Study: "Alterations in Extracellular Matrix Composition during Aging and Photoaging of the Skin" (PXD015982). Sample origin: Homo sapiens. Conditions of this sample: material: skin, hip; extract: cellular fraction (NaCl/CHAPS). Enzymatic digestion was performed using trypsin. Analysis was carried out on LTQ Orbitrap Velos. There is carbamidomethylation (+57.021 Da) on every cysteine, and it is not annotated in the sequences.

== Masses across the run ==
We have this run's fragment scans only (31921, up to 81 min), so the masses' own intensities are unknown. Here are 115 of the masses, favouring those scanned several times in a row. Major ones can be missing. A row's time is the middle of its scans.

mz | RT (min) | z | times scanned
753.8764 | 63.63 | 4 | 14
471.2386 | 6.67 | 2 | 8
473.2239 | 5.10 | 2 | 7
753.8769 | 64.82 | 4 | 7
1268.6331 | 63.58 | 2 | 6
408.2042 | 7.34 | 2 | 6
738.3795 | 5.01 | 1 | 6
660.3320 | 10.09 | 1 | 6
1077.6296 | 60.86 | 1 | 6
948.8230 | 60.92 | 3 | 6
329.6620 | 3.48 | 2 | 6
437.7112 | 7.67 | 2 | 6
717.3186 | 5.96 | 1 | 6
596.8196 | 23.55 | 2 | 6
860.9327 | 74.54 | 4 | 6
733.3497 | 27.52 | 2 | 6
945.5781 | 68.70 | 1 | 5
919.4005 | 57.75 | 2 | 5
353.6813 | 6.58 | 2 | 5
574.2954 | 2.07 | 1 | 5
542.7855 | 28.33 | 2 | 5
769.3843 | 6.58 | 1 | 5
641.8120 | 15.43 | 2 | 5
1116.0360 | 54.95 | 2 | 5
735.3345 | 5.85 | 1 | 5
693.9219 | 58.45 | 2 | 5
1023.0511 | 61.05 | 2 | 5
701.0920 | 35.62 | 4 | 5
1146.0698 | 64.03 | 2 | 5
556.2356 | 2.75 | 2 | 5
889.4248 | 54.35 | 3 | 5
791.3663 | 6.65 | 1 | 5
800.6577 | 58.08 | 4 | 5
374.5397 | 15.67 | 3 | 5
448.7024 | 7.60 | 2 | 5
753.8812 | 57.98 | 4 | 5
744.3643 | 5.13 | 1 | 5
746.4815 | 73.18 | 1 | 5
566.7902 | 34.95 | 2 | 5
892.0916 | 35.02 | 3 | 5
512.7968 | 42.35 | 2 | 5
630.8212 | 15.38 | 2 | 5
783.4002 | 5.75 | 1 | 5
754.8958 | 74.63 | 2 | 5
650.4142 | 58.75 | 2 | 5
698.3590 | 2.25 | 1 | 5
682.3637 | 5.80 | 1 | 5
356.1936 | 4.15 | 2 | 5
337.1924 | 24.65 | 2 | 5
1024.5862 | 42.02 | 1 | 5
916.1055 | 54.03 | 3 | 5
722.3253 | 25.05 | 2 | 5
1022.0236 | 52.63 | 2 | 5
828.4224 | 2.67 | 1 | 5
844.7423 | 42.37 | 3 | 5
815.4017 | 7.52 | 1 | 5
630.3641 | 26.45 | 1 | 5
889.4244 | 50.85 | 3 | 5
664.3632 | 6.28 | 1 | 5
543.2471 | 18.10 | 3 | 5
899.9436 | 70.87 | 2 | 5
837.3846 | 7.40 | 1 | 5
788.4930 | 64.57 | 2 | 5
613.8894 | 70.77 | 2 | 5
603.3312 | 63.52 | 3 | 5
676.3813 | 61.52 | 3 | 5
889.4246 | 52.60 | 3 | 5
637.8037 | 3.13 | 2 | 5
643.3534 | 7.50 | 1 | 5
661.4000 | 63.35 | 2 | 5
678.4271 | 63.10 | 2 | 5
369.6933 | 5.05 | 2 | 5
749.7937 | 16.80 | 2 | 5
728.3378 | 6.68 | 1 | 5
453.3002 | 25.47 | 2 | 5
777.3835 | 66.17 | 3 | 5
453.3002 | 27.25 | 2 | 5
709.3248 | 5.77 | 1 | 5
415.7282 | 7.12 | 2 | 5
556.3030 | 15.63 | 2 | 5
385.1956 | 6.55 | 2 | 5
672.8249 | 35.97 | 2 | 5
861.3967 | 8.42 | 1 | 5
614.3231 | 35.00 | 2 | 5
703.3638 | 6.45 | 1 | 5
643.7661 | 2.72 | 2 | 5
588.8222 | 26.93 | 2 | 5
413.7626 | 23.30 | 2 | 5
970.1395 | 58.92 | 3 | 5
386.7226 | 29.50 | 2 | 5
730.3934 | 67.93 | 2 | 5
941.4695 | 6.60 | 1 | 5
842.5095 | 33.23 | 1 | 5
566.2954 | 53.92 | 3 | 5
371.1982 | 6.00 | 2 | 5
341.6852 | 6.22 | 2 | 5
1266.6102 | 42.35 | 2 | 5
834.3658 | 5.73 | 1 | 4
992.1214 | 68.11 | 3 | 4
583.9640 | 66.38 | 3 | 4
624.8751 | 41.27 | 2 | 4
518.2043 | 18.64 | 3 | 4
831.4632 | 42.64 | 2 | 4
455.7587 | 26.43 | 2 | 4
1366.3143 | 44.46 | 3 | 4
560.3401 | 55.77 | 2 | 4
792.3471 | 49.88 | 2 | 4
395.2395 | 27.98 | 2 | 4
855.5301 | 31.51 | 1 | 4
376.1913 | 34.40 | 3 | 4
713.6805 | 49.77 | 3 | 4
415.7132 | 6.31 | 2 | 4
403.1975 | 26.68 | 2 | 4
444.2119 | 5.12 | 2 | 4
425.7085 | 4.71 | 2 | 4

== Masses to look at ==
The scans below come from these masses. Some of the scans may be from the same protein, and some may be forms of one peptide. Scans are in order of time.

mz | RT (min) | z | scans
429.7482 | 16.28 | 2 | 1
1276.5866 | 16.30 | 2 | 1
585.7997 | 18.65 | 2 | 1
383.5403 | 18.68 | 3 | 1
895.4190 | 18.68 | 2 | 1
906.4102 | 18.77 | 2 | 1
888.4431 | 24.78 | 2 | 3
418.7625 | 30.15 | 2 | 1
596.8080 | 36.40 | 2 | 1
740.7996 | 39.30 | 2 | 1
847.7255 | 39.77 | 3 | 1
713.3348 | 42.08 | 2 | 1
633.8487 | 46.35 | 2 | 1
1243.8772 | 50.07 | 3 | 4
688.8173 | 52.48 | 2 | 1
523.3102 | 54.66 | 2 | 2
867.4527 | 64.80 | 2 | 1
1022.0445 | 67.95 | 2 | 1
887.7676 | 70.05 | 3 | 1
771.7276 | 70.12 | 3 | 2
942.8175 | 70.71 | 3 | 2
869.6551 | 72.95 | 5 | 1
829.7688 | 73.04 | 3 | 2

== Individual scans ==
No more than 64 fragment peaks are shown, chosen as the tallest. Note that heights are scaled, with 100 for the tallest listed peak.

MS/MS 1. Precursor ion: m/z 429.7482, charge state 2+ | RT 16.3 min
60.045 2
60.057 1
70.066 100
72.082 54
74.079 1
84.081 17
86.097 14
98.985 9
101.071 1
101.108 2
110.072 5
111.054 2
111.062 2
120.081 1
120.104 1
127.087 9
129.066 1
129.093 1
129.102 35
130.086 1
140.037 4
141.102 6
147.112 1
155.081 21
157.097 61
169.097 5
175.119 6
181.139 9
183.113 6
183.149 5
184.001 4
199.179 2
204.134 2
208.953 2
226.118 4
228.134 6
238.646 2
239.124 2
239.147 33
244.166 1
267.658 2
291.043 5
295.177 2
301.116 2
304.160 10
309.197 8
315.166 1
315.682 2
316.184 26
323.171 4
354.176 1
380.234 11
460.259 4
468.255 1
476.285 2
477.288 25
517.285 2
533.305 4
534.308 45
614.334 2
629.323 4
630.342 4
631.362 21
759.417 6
Call: VGAPGPAGAR(+6.02)
Estimated confidence: 99%
Protein: Collagen alpha-2(I) chain (COL1A2, P08123)
What each peak is: 181.139 y1, 309.197 y3, 380.234 y4, 477.288 y5, 239.147 y5^2, 534.308 y6, 267.658 y6^2, 631.362 y7, 316.184 y7^2, 759.417 y9, 157.097 b2, 228.134 b3, 460.259 y5-17, 517.285 y6-17, 614.334 y7-17, 129.102 a2, 101.071 int. GA-28, 127.087 int. PG-28, 129.066 int. GA, 141.102 int. AP-28, 155.081 int. PG, 169.097 int. AP, 226.118 int. GAP, 323.171 int. APGP, 70.066 Imm-P, 72.082 Imm-V

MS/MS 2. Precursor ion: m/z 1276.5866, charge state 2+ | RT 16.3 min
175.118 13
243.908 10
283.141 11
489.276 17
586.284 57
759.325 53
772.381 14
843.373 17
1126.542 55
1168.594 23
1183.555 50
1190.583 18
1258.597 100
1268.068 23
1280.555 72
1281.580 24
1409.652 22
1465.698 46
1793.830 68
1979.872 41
Call: GESGNKGEP(+15.99)GSAGPQGPP(+15.99)GPSGEEGKR
Estimated confidence: 35%
Lower-ranked matches: other (prob. 65%)
Protein: Collagen alpha-2(I) chain (COL1A2, P08123), if the peptide is right
What each peak is: 175.118 y1, 489.276 y4, 1126.542 y11, 1183.555 y12, 1465.698 y15, 1793.830 y19, 1979.872 y21, 759.325 b8, 1268.068 precursor-17^2

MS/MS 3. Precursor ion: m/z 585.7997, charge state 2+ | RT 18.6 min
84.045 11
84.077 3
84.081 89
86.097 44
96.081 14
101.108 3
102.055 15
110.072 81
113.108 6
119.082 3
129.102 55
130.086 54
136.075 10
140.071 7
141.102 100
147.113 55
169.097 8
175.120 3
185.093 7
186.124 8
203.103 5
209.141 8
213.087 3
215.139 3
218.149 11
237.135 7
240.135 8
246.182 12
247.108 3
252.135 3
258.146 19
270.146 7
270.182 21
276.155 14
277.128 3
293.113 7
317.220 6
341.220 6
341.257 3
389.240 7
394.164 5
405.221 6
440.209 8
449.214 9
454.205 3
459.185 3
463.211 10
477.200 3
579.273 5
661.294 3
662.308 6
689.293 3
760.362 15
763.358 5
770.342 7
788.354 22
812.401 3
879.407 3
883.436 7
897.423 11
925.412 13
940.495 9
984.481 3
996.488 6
Call: ETGEHLVHVK with a sodium ion in place of a proton (+21.982 Da); the site is not settled
Estimated confidence: 90%
Protein: Filamin-A (FLNA, P21333)
What each peak is: 147.113 y1, 246.182 y2, 940.495 y8, 689.293 b6, 788.354 b7, 925.412 b8, 463.211 b8^2, 129.102 y1-18, 130.086 y1-17, 213.087 b2-18, 770.342 b7-18, 454.205 b8-18^2, 102.055 a1, 203.103 a2, 661.294 a6, 760.362 a7, 897.423 a8, 84.045 Imm-E-18, 84.081 Imm-K-17, 86.097 Imm-L/I, 101.108 Imm-K, 110.072 Imm-H

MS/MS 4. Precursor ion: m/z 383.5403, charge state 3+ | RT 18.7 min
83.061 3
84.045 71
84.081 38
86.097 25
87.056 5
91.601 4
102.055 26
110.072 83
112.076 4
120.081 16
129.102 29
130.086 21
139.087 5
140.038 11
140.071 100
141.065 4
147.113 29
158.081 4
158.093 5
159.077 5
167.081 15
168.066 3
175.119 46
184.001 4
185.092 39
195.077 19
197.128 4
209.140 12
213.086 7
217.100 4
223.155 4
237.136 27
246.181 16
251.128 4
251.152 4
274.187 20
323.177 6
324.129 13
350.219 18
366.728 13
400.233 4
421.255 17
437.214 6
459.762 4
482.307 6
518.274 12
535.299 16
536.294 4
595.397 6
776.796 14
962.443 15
Call: ETGEHLVHVK
Estimated confidence: 99%
Protein: Filamin-A (FLNA, P21333)
What each peak is: 147.113 y1, 246.181 y2, 482.307 y4, 595.397 y5, 366.728 y6^2, 459.762 y8^2, 129.102 y1-18, 130.086 y1-17, 213.086 b2-18, 102.055 a1, 324.129 int. GEH, 350.219 int. HLV, 437.214 int. GEHL, 84.045 Imm-E-18, 84.081 Imm-K-17, 86.097 Imm-L/I, 110.072 Imm-H

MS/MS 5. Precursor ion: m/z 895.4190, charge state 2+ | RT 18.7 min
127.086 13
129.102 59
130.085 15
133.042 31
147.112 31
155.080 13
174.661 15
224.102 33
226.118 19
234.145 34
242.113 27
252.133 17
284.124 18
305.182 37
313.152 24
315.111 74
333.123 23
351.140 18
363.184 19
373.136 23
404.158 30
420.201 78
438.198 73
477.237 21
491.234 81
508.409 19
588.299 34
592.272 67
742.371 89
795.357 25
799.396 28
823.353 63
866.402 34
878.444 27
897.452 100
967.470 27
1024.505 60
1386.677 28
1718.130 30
Call: ATCAPQHGAPGPGPADASK
Estimated confidence: 99%
Protein: Filamin-A (FLNA, P21333)
What each peak is: 147.112 y1, 234.145 y2, 305.182 y3, 588.299 y6, 742.371 y8, 799.396 y9, 967.470 y11, 1024.505 y12, 1386.677 y15, 333.123 b3, 404.158 b4, 823.353 b8, 129.102 y1-18, 130.085 y1-17, 878.444 y10-18, 155.080 b2-18, 315.111 b3-18, 795.357 a8, 226.118 int. PQ, 252.133 int. PGP, 284.124 int. PAD, 420.201 int. PQHG, 438.198 int. PGPAD, 491.234 int. PQHGA, 133.042 Imm-C(cam)

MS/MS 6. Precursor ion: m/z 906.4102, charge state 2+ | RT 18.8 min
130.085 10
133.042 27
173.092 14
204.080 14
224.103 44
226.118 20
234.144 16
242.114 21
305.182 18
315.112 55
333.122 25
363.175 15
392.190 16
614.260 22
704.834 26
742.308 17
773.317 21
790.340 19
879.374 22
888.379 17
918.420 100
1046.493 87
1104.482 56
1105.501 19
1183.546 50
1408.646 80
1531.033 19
Call: ATCAPQHGAPGPGPADASK with a sodium ion in place of a proton (+21.982 Da) (unlocalised)
Estimated confidence: 40%
Lower-ranked matches: other (prob. 60%)
Protein: Filamin-A (FLNA, P21333), if the peptide is right
What each peak is: 234.144 y2, 305.182 y3, 918.420 y10, 1046.493 y12, 1183.546 y13, 1408.646 y15, 704.834 y15^2, 173.092 b2, 333.122 b3, 130.085 y1-17, 315.112 b3-18, 226.118 int. PQ, 363.175 int. PQH, 133.042 Imm-C(cam)

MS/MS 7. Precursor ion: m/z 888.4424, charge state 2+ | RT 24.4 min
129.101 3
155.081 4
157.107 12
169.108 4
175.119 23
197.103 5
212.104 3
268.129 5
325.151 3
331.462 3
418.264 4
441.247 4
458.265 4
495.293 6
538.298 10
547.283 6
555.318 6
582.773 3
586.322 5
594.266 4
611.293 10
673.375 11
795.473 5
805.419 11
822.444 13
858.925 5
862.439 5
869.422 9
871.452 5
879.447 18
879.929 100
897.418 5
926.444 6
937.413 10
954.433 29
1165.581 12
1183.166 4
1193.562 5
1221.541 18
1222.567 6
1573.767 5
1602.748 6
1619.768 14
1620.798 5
Call: RGPNGEAGSAGPP(+15.99)GPP(+15.99)GLR
Estimated confidence: 35%
Lower-ranked matches: other (prob. 65%)
Protein: Collagen alpha-2(I) chain (COL1A2, P08123), if the peptide is right
What each peak is: 175.119 y1, 458.265 y4, 555.318 y5, 822.444 y8, 1165.581 y13, 1619.768 y18, 611.293 b6, 897.418 b10, 954.433 b11, 582.773 b13^2, 1221.541 b14, 157.107 y1-18, 441.247 y4-17, 538.298 y5-17, 805.419 y8-17, 862.439 y9-17, 1602.748 y18-17, 197.103 b2-17, 594.266 b6-17, 937.413 b11-17, 869.422 a10, 926.444 a11, 1193.562 a14, 879.447 precursor-18^2, 879.929 precursor-17^2, 155.081 int. GP, 268.129 int. GPP(+15.99), 325.151 int. GPP(+15.99)G

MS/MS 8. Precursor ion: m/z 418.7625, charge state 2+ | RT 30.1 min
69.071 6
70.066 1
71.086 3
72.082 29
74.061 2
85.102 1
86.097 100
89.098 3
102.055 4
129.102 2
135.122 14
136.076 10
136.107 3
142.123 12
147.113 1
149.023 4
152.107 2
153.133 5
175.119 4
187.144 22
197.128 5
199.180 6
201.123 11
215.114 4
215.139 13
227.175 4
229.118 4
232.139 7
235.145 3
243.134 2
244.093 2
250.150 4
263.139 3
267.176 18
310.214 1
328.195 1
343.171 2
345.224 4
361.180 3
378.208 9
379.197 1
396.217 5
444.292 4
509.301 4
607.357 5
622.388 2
Call: ITELLNK(+6.02)
Estimated confidence: 45%
Lower-ranked matches: ITELINK(+6.02) (prob. 45%)
Mass alone cannot separate the I and L versions.
Protein: Bromodomain adjacent to zinc finger domain protein 2A (BAZ2A, Q9UIF9) (or a close relative)
What each peak is for the first candidate: 153.133 y1, 267.176 y2, 622.388 y5, 215.139 b2, 135.122 y1-18, 136.107 y1-17, 250.150 y2-17, 197.128 b2-18, 187.144 a2, 199.180 int. LL-28, 227.175 int. LL, 243.134 int. EL, 74.061 Imm-T, 86.097 Imm-L/I, 102.055 Imm-E

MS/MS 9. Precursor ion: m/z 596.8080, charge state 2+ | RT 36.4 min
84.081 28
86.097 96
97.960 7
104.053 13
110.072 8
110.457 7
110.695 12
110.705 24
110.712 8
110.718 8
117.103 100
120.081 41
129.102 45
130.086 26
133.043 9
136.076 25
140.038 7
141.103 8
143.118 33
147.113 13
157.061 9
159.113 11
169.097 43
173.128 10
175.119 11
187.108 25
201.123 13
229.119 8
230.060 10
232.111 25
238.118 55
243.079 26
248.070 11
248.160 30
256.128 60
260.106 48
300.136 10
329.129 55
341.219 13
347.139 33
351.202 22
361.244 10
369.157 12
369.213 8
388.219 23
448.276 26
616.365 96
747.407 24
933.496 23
Call: VCSVMPASITK
Estimated confidence: 99%
Protein: Proactivator polypeptide-like 1 (PSAPL1, Q6NUJ1)
What each peak is: 147.113 y1, 248.160 y2, 361.244 y3, 448.276 y4, 616.365 y6, 747.407 y7, 260.106 b2, 347.139 b3, 129.102 y1-18, 130.086 y1-17, 329.129 b3-18, 232.111 a2, 141.103 int. PA-28, 159.113 int. SV-28, 169.097 int. PA, 173.128 int. SI-28, 187.108 int. SV, 201.123 int. SI, 230.060 int. CS-18, 238.118 int. PAS-18, 248.070 int. CS, 256.128 int. PAS, 300.136 int. MPA, 369.213 int. PASI, 84.081 Imm-K-17, 86.097 Imm-L/I, 104.053 Imm-M, 133.043 Imm-C(cam)

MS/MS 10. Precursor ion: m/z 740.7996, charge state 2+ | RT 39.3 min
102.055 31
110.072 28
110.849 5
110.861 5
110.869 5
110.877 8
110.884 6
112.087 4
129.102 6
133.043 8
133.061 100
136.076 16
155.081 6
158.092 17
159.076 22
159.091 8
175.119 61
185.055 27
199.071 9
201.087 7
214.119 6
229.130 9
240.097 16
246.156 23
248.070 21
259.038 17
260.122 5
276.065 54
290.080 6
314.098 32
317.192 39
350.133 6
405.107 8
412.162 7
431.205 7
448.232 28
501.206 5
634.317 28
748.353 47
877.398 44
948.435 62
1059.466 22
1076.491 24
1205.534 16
Call: DCEQAENWMAAR
Estimated confidence: 99%
Protein: Spectrin alpha chain, non-erythrocytic 1 (SPTAN1, Q13813)
What each peak is: 175.119 y1, 246.156 y2, 317.192 y3, 448.232 y4, 634.317 y5, 748.353 y6, 877.398 y7, 948.435 y8, 1076.491 y9, 1205.534 y10, 276.065 b2, 405.107 b3, 158.092 y1-17, 229.130 y2-17, 431.205 y4-17, 1059.466 y9-17, 248.070 a2, 201.087 int. AE, 290.080 int. CE, 501.206 int. AENW, 102.055 Imm-E, 112.087 Imm-R-17, 133.043 Imm-C(cam), 159.091 Imm-W

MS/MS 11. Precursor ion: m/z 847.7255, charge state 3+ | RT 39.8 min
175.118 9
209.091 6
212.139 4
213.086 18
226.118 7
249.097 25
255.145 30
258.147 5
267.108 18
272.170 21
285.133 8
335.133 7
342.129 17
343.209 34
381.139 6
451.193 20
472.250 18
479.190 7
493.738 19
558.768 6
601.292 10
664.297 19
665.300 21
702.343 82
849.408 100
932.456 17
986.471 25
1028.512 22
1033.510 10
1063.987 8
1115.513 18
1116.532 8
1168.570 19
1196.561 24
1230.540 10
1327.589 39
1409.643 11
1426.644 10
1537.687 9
Call: EPGDQRPLGTYPDEHFTEEAPR
Estimated confidence: 99%
Protein: Polyunsaturated fatty acid lipoxygenase ALOX15B (ALOX15B, O15296)
What each peak is: 175.118 y1, 272.170 y2, 343.209 y3, 472.250 y4, 601.292 y5, 702.343 y6, 849.408 y7, 986.471 y8, 493.738 y8^2, 1115.513 y9, 1230.540 y10, 1327.589 y11, 664.297 y11^2, 1426.644 b13, 255.145 y2-17, 209.091 b2-18, 381.139 b4-18, 665.300 b6-18, 932.456 b9-18, 1033.510 b10-18, 1196.561 b11-18, 1409.643 b13-17, 1537.687 b14-18, 213.086 int. PD, 249.097 int. EH-18, 267.108 int. EH, 285.133 int. HF, 342.129 int. PDE, 479.190 int. PDEH

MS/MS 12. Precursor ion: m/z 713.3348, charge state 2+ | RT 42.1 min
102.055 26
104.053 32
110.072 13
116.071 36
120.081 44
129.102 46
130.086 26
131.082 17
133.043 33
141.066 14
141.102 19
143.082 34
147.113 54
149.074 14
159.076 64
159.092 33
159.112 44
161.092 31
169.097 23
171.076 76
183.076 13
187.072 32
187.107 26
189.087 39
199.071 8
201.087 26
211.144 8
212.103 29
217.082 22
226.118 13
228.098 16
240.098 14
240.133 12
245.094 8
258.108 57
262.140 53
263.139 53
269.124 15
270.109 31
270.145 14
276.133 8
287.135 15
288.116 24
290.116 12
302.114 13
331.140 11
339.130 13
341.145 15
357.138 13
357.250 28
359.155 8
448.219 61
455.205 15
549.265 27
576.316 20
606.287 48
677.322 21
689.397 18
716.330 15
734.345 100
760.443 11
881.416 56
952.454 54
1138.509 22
Call: VSTGEAFGAGTWDK
Estimated confidence: 99%
Protein: Polyunsaturated fatty acid lipoxygenase ALOX15B (ALOX15B, O15296)
What each peak is: 147.113 y1, 262.140 y2, 448.219 y3, 549.265 y4, 606.287 y5, 677.322 y6, 734.345 y7, 881.416 y8, 952.454 y9, 1138.509 y11, 187.107 b2, 129.102 y1-18, 130.086 y1-17, 716.330 y7-18, 169.097 b2-18, 270.145 b3-18, 159.112 a2, 131.082 int. TG-28, 141.066 int. TG-18, 159.076 int. TG, 161.092 int. ST-28, 171.076 int. ST-18, 183.076 int. EA-18, 187.072 int. GE, 189.087 int. ST, 201.087 int. EA, 240.098 int. GEA-18, 258.108 int. GEA, 276.133 int. AFG, 287.135 int. GAGT, 302.114 int. WD, 359.155 int. TGEA, 102.055 Imm-E, 120.081 Imm-F, 159.092 Imm-W

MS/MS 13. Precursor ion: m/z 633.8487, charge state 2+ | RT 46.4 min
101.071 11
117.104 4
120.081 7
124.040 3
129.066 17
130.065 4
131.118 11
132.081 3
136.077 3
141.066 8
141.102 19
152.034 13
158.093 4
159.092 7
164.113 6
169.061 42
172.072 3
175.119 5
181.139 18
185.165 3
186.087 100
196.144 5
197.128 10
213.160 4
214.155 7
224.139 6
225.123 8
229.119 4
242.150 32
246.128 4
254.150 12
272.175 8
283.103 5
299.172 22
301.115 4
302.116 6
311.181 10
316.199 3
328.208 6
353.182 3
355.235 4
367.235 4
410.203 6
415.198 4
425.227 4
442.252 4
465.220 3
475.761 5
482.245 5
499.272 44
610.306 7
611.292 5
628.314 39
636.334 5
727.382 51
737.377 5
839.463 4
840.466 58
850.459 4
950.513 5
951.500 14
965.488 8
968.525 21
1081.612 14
Call: GQLQLVEGNFR(+6.02)
Estimated confidence: 99%
Protein: Laminin subunit alpha-5 (LAMA5, O15230)
What each peak is: 181.139 y1, 328.208 y2, 442.252 y3, 499.272 y4, 628.314 y5, 727.382 y6, 840.466 y7, 968.525 y8, 1081.612 y9, 186.087 b2, 299.172 b3, 164.113 y1-17, 311.181 y2-17, 425.227 y3-17, 482.245 y4-17, 610.306 y5-18, 611.292 y5-17, 950.513 y8-18, 951.500 y8-17, 475.761 y8-18^2, 169.061 b2-17, 410.203 b4-17, 158.093 a2, 172.072 int. GN, 185.165 int. LV-28, 213.160 int. LV, 214.155 int. QL-28, 229.119 int. VE, 242.150 int. QL, 283.103 int. EGN-18, 301.115 int. EGN, 355.235 int. LQL, 101.071 Imm-Q, 120.081 Imm-F

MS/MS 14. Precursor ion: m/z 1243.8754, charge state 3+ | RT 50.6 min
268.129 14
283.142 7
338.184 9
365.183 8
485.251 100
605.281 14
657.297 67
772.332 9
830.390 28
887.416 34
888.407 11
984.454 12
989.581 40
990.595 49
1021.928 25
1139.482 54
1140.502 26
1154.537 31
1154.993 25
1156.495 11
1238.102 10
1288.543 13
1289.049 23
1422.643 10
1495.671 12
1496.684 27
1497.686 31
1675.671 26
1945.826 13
Call: GPQGHQGPAGPP(+15.99)GP(+15.99)PGPP(+15.99)GPP(+15.99)GVSGGGYDFGYDGDFYR
Estimated confidence: 15%
Lower-ranked matches: GPQGHQGPAGPP(+15.99)GPP(+15.99)GP(+15.99)P(+15.99)GPPGVSGGGYDFGYDGDFYR (prob. 15%); other (prob. 70%)
The peaks do not settle the modification site.
Protein: Collagen alpha-2(I) chain (COL1A2, P08123), if the peptide is right
What each peak is for the first candidate: 338.184 y2, 485.251 y3, 657.297 y5, 772.332 y6, 1139.482 y9, 1675.671 y15, 1154.993 y22^2, 1288.543 y25^2, 283.142 b3, 605.281 b6, 830.390 b9, 887.416 b10, 984.454 b11, 1154.537 b13, 268.129 int. GPP(+15.99), 365.183 int. P(+15.99)PGP, 1289.049 y25^2 M+1

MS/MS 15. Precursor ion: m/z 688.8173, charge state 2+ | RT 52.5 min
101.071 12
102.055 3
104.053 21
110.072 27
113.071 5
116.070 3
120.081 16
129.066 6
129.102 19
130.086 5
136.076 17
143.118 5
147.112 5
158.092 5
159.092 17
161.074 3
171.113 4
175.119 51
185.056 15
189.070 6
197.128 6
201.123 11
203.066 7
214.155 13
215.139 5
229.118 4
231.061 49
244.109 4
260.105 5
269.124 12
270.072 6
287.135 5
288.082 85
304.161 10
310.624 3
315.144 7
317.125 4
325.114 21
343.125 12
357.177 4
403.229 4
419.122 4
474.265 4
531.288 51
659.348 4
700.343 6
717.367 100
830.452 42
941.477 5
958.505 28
Call: DDGMQIWGAVER
Estimated confidence: 99%
Protein: Polyunsaturated fatty acid lipoxygenase ALOX15B (ALOX15B, O15296)
What each peak is: 175.119 y1, 304.161 y2, 403.229 y3, 474.265 y4, 531.288 y5, 717.367 y6, 830.452 y7, 958.505 y8, 231.061 b2, 288.082 b3, 419.122 b4, 158.092 y1-17, 287.135 y2-17, 700.343 y6-17, 941.477 y8-17, 270.072 b3-18, 203.066 a2, 129.066 int. GA, 143.118 int. AV-28, 161.074 int. GM-28, 171.113 int. AV, 189.070 int. GM, 201.123 int. VE-28, 229.118 int. VE, 244.109 int. WG, 260.105 int. MQ, 315.144 int. WGA, 317.125 int. GMQ, 357.177 int. GAVE, 101.071 Imm-Q, 102.055 Imm-E, 104.053 Imm-M, 159.092 Imm-W

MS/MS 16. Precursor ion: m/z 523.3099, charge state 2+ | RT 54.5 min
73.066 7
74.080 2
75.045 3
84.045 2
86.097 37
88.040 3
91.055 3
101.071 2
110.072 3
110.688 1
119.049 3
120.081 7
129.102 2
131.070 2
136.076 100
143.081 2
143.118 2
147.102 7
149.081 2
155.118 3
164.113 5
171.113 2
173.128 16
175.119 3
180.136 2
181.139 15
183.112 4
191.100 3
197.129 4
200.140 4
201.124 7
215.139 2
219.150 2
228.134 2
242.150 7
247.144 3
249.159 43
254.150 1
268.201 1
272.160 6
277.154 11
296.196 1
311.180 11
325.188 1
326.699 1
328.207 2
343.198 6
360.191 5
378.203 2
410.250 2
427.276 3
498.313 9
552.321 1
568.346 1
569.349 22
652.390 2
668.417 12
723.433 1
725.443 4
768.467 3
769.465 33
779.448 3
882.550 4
Call: YLTVAAVFR(+6.02)
Estimated confidence: 99%
Protein: Tubulin beta-4B chain (TUBB4B, P68371) (or a close relative)
What each peak is: 181.139 y1, 328.207 y2, 427.276 y3, 498.313 y4, 569.349 y5, 668.417 y6, 769.465 y7, 882.550 y8, 277.154 b2, 378.203 b3, 164.113 y1-17, 311.180 y2-17, 410.250 y3-17, 552.321 y5-17, 360.191 b3-18, 249.159 a2, 143.081 int. AA, 143.118 int. VA-28, 171.113 int. VA, 173.128 int. TV-28, 183.112 int. TV-18, 197.129 int. LT-18, 201.124 int. TV, 215.139 int. LT, 219.150 int. VF-28, 242.150 int. VAA, 247.144 int. VF, 254.150 int. TVA-18, 272.160 int. TVA, 343.198 int. TVAA, 86.097 Imm-L/I, 120.081 Imm-F, 136.076 Imm-Y

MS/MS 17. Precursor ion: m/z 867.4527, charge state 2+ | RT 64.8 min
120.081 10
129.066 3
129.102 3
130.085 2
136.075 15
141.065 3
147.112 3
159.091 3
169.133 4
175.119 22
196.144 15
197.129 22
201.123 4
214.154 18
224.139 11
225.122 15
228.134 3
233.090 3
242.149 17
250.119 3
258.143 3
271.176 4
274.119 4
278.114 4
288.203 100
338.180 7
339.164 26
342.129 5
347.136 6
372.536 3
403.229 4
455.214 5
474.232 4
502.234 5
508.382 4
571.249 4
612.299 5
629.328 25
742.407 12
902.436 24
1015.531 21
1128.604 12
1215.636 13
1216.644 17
Call: QLNYSLLCLPEDIR
Estimated confidence: 99%
Protein: Polyunsaturated fatty acid lipoxygenase ALOX15B (ALOX15B, O15296)
What each peak is: 175.119 y1, 288.203 y2, 403.229 y3, 629.328 y5, 742.407 y6, 902.436 y7, 1128.604 y9, 1215.636 y10, 242.149 b2, 271.176 y2-17, 612.299 y5-17, 224.139 b2-18, 225.122 b2-17, 338.180 b3-18, 339.164 b3-17, 502.234 b4-17, 214.154 a2, 201.123 int. SL, 228.134 int. LN, 250.119 int. NY-28, 274.119 int. LC, 278.114 int. NY, 342.129 int. PED, 455.214 int. LPED, 136.075 Imm-Y, 1216.644 y10 M+1

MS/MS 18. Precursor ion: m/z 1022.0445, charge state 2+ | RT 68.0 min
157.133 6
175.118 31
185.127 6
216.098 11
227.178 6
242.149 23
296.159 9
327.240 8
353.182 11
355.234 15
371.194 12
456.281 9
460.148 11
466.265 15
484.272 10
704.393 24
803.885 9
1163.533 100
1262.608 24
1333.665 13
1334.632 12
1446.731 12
Call: EIAGLLLAVPSCDISLTDR
Estimated confidence: 90%
Protein: KN motif and ankyrin repeat domain-containing protein 2 (KANK2, Q63ZY3)
What each peak is: 175.118 y1, 704.393 y6, 1163.533 y10, 1262.608 y11, 1333.665 y12, 1446.731 y13, 371.194 b4, 484.272 b5, 296.159 b3-18, 353.182 b4-18, 466.265 b5-18, 456.281 a5, 157.133 int. IA-28, 185.127 int. IA, 227.178 int. LL, 242.149 int. IAG, 355.234 int. IAGL, 460.148 int. PSCD

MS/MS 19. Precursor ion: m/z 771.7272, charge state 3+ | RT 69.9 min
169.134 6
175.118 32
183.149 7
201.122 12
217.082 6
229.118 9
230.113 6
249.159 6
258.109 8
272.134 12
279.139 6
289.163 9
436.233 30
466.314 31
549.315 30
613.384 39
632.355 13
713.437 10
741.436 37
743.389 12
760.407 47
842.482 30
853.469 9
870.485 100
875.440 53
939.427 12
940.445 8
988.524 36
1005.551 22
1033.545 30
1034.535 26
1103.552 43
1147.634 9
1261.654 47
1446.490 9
Call: RPVLFQEYLDIDQM(+15.99)IFNR
Estimated confidence: 99%
Protein: Amine oxidase [copper-containing] 3 (AOC3, Q16853)
What each peak is: 175.118 y1, 289.163 y2, 436.233 y3, 549.315 y4, 939.427 y7, 466.314 b4, 613.384 b5, 741.436 b6, 870.485 b7, 1033.545 b8, 1261.654 b10, 272.134 y2-17, 632.355 y5-64, 760.407 y6-64, 875.440 y7-64, 988.524 y8-64, 1103.552 y9-64, 853.469 b7-17, 1005.551 a8, 201.122 int. LD-28, 229.118 int. LD, 230.113 int. QE-28, 258.109 int. QE

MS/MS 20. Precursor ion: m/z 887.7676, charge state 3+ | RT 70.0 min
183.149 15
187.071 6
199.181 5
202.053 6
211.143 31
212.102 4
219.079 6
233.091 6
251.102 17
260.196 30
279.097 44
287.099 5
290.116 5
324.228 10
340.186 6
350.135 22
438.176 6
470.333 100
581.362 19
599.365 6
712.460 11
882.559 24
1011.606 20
Call: YDAM(+15.99)ALGNHEFDNGVEGLIEPLLK
Estimated confidence: 90%
Protein: 5'-nucleotidase (NT5E, P21589)
What each peak is: 260.196 y2, 470.333 y4, 712.460 y6, 882.559 y8, 1011.606 y9, 279.097 b2, 350.135 b3, 581.362 y5-18, 251.102 a2, 183.149 int. PL-28, 187.071 int. DA, 211.143 int. PL, 219.079 int. AM(+15.99), 287.099 int. DNG, 290.116 int. AM(+15.99)A, 324.228 int. PLL, 340.186 int. IEP, 438.176 int. GNHE

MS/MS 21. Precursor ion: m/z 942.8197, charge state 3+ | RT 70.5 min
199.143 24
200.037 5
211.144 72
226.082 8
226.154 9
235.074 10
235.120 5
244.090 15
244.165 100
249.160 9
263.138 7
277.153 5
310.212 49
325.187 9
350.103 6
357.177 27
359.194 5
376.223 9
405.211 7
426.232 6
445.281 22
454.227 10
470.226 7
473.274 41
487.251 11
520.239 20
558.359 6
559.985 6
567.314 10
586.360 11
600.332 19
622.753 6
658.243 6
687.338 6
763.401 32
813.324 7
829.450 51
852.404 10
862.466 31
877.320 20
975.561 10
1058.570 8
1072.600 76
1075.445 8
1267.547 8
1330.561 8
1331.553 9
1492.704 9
Call: VVSM(+15.99)DENFHPLNELIPLVYIQDPK
Estimated confidence: 90%
Protein: Alpha-2-macroglobulin (A2M, P01023)
What each peak is: 244.165 y2, 359.194 y3, 487.251 y4, 600.332 y5, 763.401 y6, 862.466 y7, 975.561 y8, 1072.600 y9, 199.143 b2, 1075.445 b9, 226.154 y2-18, 470.226 y4-17, 235.120 y4-18^2, 310.212 int. PLV, 325.187 int. PLN, 350.103 int. SM(+15.99)D, 357.177 int. LNE, 376.223 int. LVY, 405.211 int. YIQ, 454.227 int. PLNE, 473.274 int. PLVY, 520.239 int. YIQD, 567.314 int. PLNEL, 586.360 int. PLVYI

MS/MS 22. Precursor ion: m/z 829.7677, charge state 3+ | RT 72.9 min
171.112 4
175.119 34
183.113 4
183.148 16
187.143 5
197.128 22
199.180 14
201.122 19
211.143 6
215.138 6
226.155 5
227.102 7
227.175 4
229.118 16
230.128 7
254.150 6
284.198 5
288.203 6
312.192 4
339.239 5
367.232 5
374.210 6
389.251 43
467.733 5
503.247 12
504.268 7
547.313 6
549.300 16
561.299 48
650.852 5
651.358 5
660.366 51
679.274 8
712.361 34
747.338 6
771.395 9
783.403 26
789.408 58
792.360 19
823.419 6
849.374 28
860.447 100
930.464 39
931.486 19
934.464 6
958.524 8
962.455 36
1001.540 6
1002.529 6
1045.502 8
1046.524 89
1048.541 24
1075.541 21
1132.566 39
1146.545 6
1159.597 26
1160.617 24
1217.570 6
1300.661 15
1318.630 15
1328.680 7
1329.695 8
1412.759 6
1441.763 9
Call: GPEEEHLGILGPVIWAEVGDTIR
Estimated confidence: 99%
Protein: Ceruloplasmin (CP, P00450)
What each peak is: 175.119 y1, 288.203 y2, 389.251 y3, 561.299 y5, 660.366 y6, 789.408 y7, 860.447 y8, 1046.524 y9, 1159.597 y10, 1412.759 y13, 679.274 b6, 792.360 b7, 849.374 b8, 962.455 b9, 1075.541 b10, 1132.566 b11, 1328.680 b13, 1441.763 b14, 771.395 y7-18, 934.464 a9, 171.112 int. LG, 187.143 int. TI-28, 197.128 int. PV, 199.180 int. IL-28, 201.122 int. EV-28, 215.138 int. TI, 227.102 int. PE, 227.175 int. IL, 229.118 int. EV, 254.150 int. GPV, 284.198 int. LGI, 367.232 int. LGPV

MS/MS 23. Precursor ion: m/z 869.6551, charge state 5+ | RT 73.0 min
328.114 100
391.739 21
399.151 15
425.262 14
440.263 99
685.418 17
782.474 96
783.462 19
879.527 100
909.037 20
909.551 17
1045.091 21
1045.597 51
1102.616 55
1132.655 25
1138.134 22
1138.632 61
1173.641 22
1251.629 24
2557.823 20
Call: AM(+15.99)AVLTDHPYASLTLPDDAAADCLFLRPGLPGVPPFLLHR
Estimated confidence: 60%
Lower-ranked matches: other (prob. 40%)
Protein: Putative hydrolase DDAH2 (DDAH2, O95865), if the peptide is right
What each peak is: 425.262 y3, 685.418 y5, 782.474 y6, 391.739 y6^2, 879.527 y7, 440.263 y7^2, 1132.655 y10, 1045.091 y18^2, 1102.616 y19^2, 1138.134 y20^2, 1173.641 y21^2, 328.114 int. PDD, 399.151 int. PDDA, 1045.597 y18^2 M+1

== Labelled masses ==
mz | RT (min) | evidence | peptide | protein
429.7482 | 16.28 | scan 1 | VGAPGPAGAR(+6.02) | COL1A2
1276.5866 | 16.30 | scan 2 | GESGNKGEP(+15.99)GSAGPQGPP(+15.99)GPSGEEGKR (only a guess) | COL1A2, if the peptide is right
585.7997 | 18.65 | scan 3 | ETGEHLVHVK and a sodium ion in place of a proton (+21.982 Da), position not fixed by the fragments | FLNA
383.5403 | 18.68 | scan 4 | ETGEHLVHVK | FLNA
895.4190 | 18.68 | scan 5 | ATCAPQHGAPGPGPADASK | FLNA
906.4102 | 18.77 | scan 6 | ATCAPQHGAPGPGPADASK with a sodium ion in place of a proton (+21.982 Da); the site is not settled (only a guess) | FLNA, if the peptide is right
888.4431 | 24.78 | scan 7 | RGPNGEAGSAGPP(+15.99)GPP(+15.99)GLR (only a guess) | COL1A2, if the peptide is right
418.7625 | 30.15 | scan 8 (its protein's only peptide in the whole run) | ITELLNK(+6.02) (I or L uncertain) | BAZ2A (or a close relative) (rests on one peptide)
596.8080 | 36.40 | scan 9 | VCSVMPASITK | PSAPL1
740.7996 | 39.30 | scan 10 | DCEQAENWMAAR | SPTAN1
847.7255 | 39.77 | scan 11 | EPGDQRPLGTYPDEHFTEEAPR | ALOX15B
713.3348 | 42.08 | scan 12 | VSTGEAFGAGTWDK | ALOX15B
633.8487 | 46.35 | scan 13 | GQLQLVEGNFR(+6.02) | LAMA5
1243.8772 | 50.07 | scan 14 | GPQGHQGPAGPP(+15.99)GP(+15.99)PGPP(+15.99)GPP(+15.99)GVSGGGYDFGYDGDFYR (only a guess) | COL1A2, if the peptide is right
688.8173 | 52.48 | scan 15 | DDGMQIWGAVER | ALOX15B
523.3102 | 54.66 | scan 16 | YLTVAAVFR(+6.02) | TUBB4B (or a close relative)
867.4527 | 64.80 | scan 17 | QLNYSLLCLPEDIR | ALOX15B
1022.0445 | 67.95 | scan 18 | EIAGLLLAVPSCDISLTDR | KANK2
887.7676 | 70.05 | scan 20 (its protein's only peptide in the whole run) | YDAM(+15.99)ALGNHEFDNGVEGLIEPLLK | NT5E (rests on one peptide)
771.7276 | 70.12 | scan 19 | RPVLFQEYLDIDQM(+15.99)IFNR | AOC3
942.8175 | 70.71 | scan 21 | VVSM(+15.99)DENFHPLNELIPLVYIQDPK | A2M
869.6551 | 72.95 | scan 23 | AM(+15.99)AVLTDHPYASLTLPDDAAADCLFLRPGLPGVPPFLLHR (uncertain) | DDAH2, if the peptide is right
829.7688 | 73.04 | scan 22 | GPEEEHLGILGPVIWAEVGDTIR | CP

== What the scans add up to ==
- Scans 3, 4 and 5: 2 peptides of Filamin-A (FLNA, P21333). These scans cover residues 2015-2024 and 2541-2559 of its 2647 residues. Scan 6 may belong here too.
- Scans 11, 12, 15 and 17: 4 peptides of Polyunsaturated fatty acid lipoxygenase ALOX15B (ALOX15B, O15296). These scans cover residues 8-21, 448-461, 475-486 and 613-634 of its 676 residues.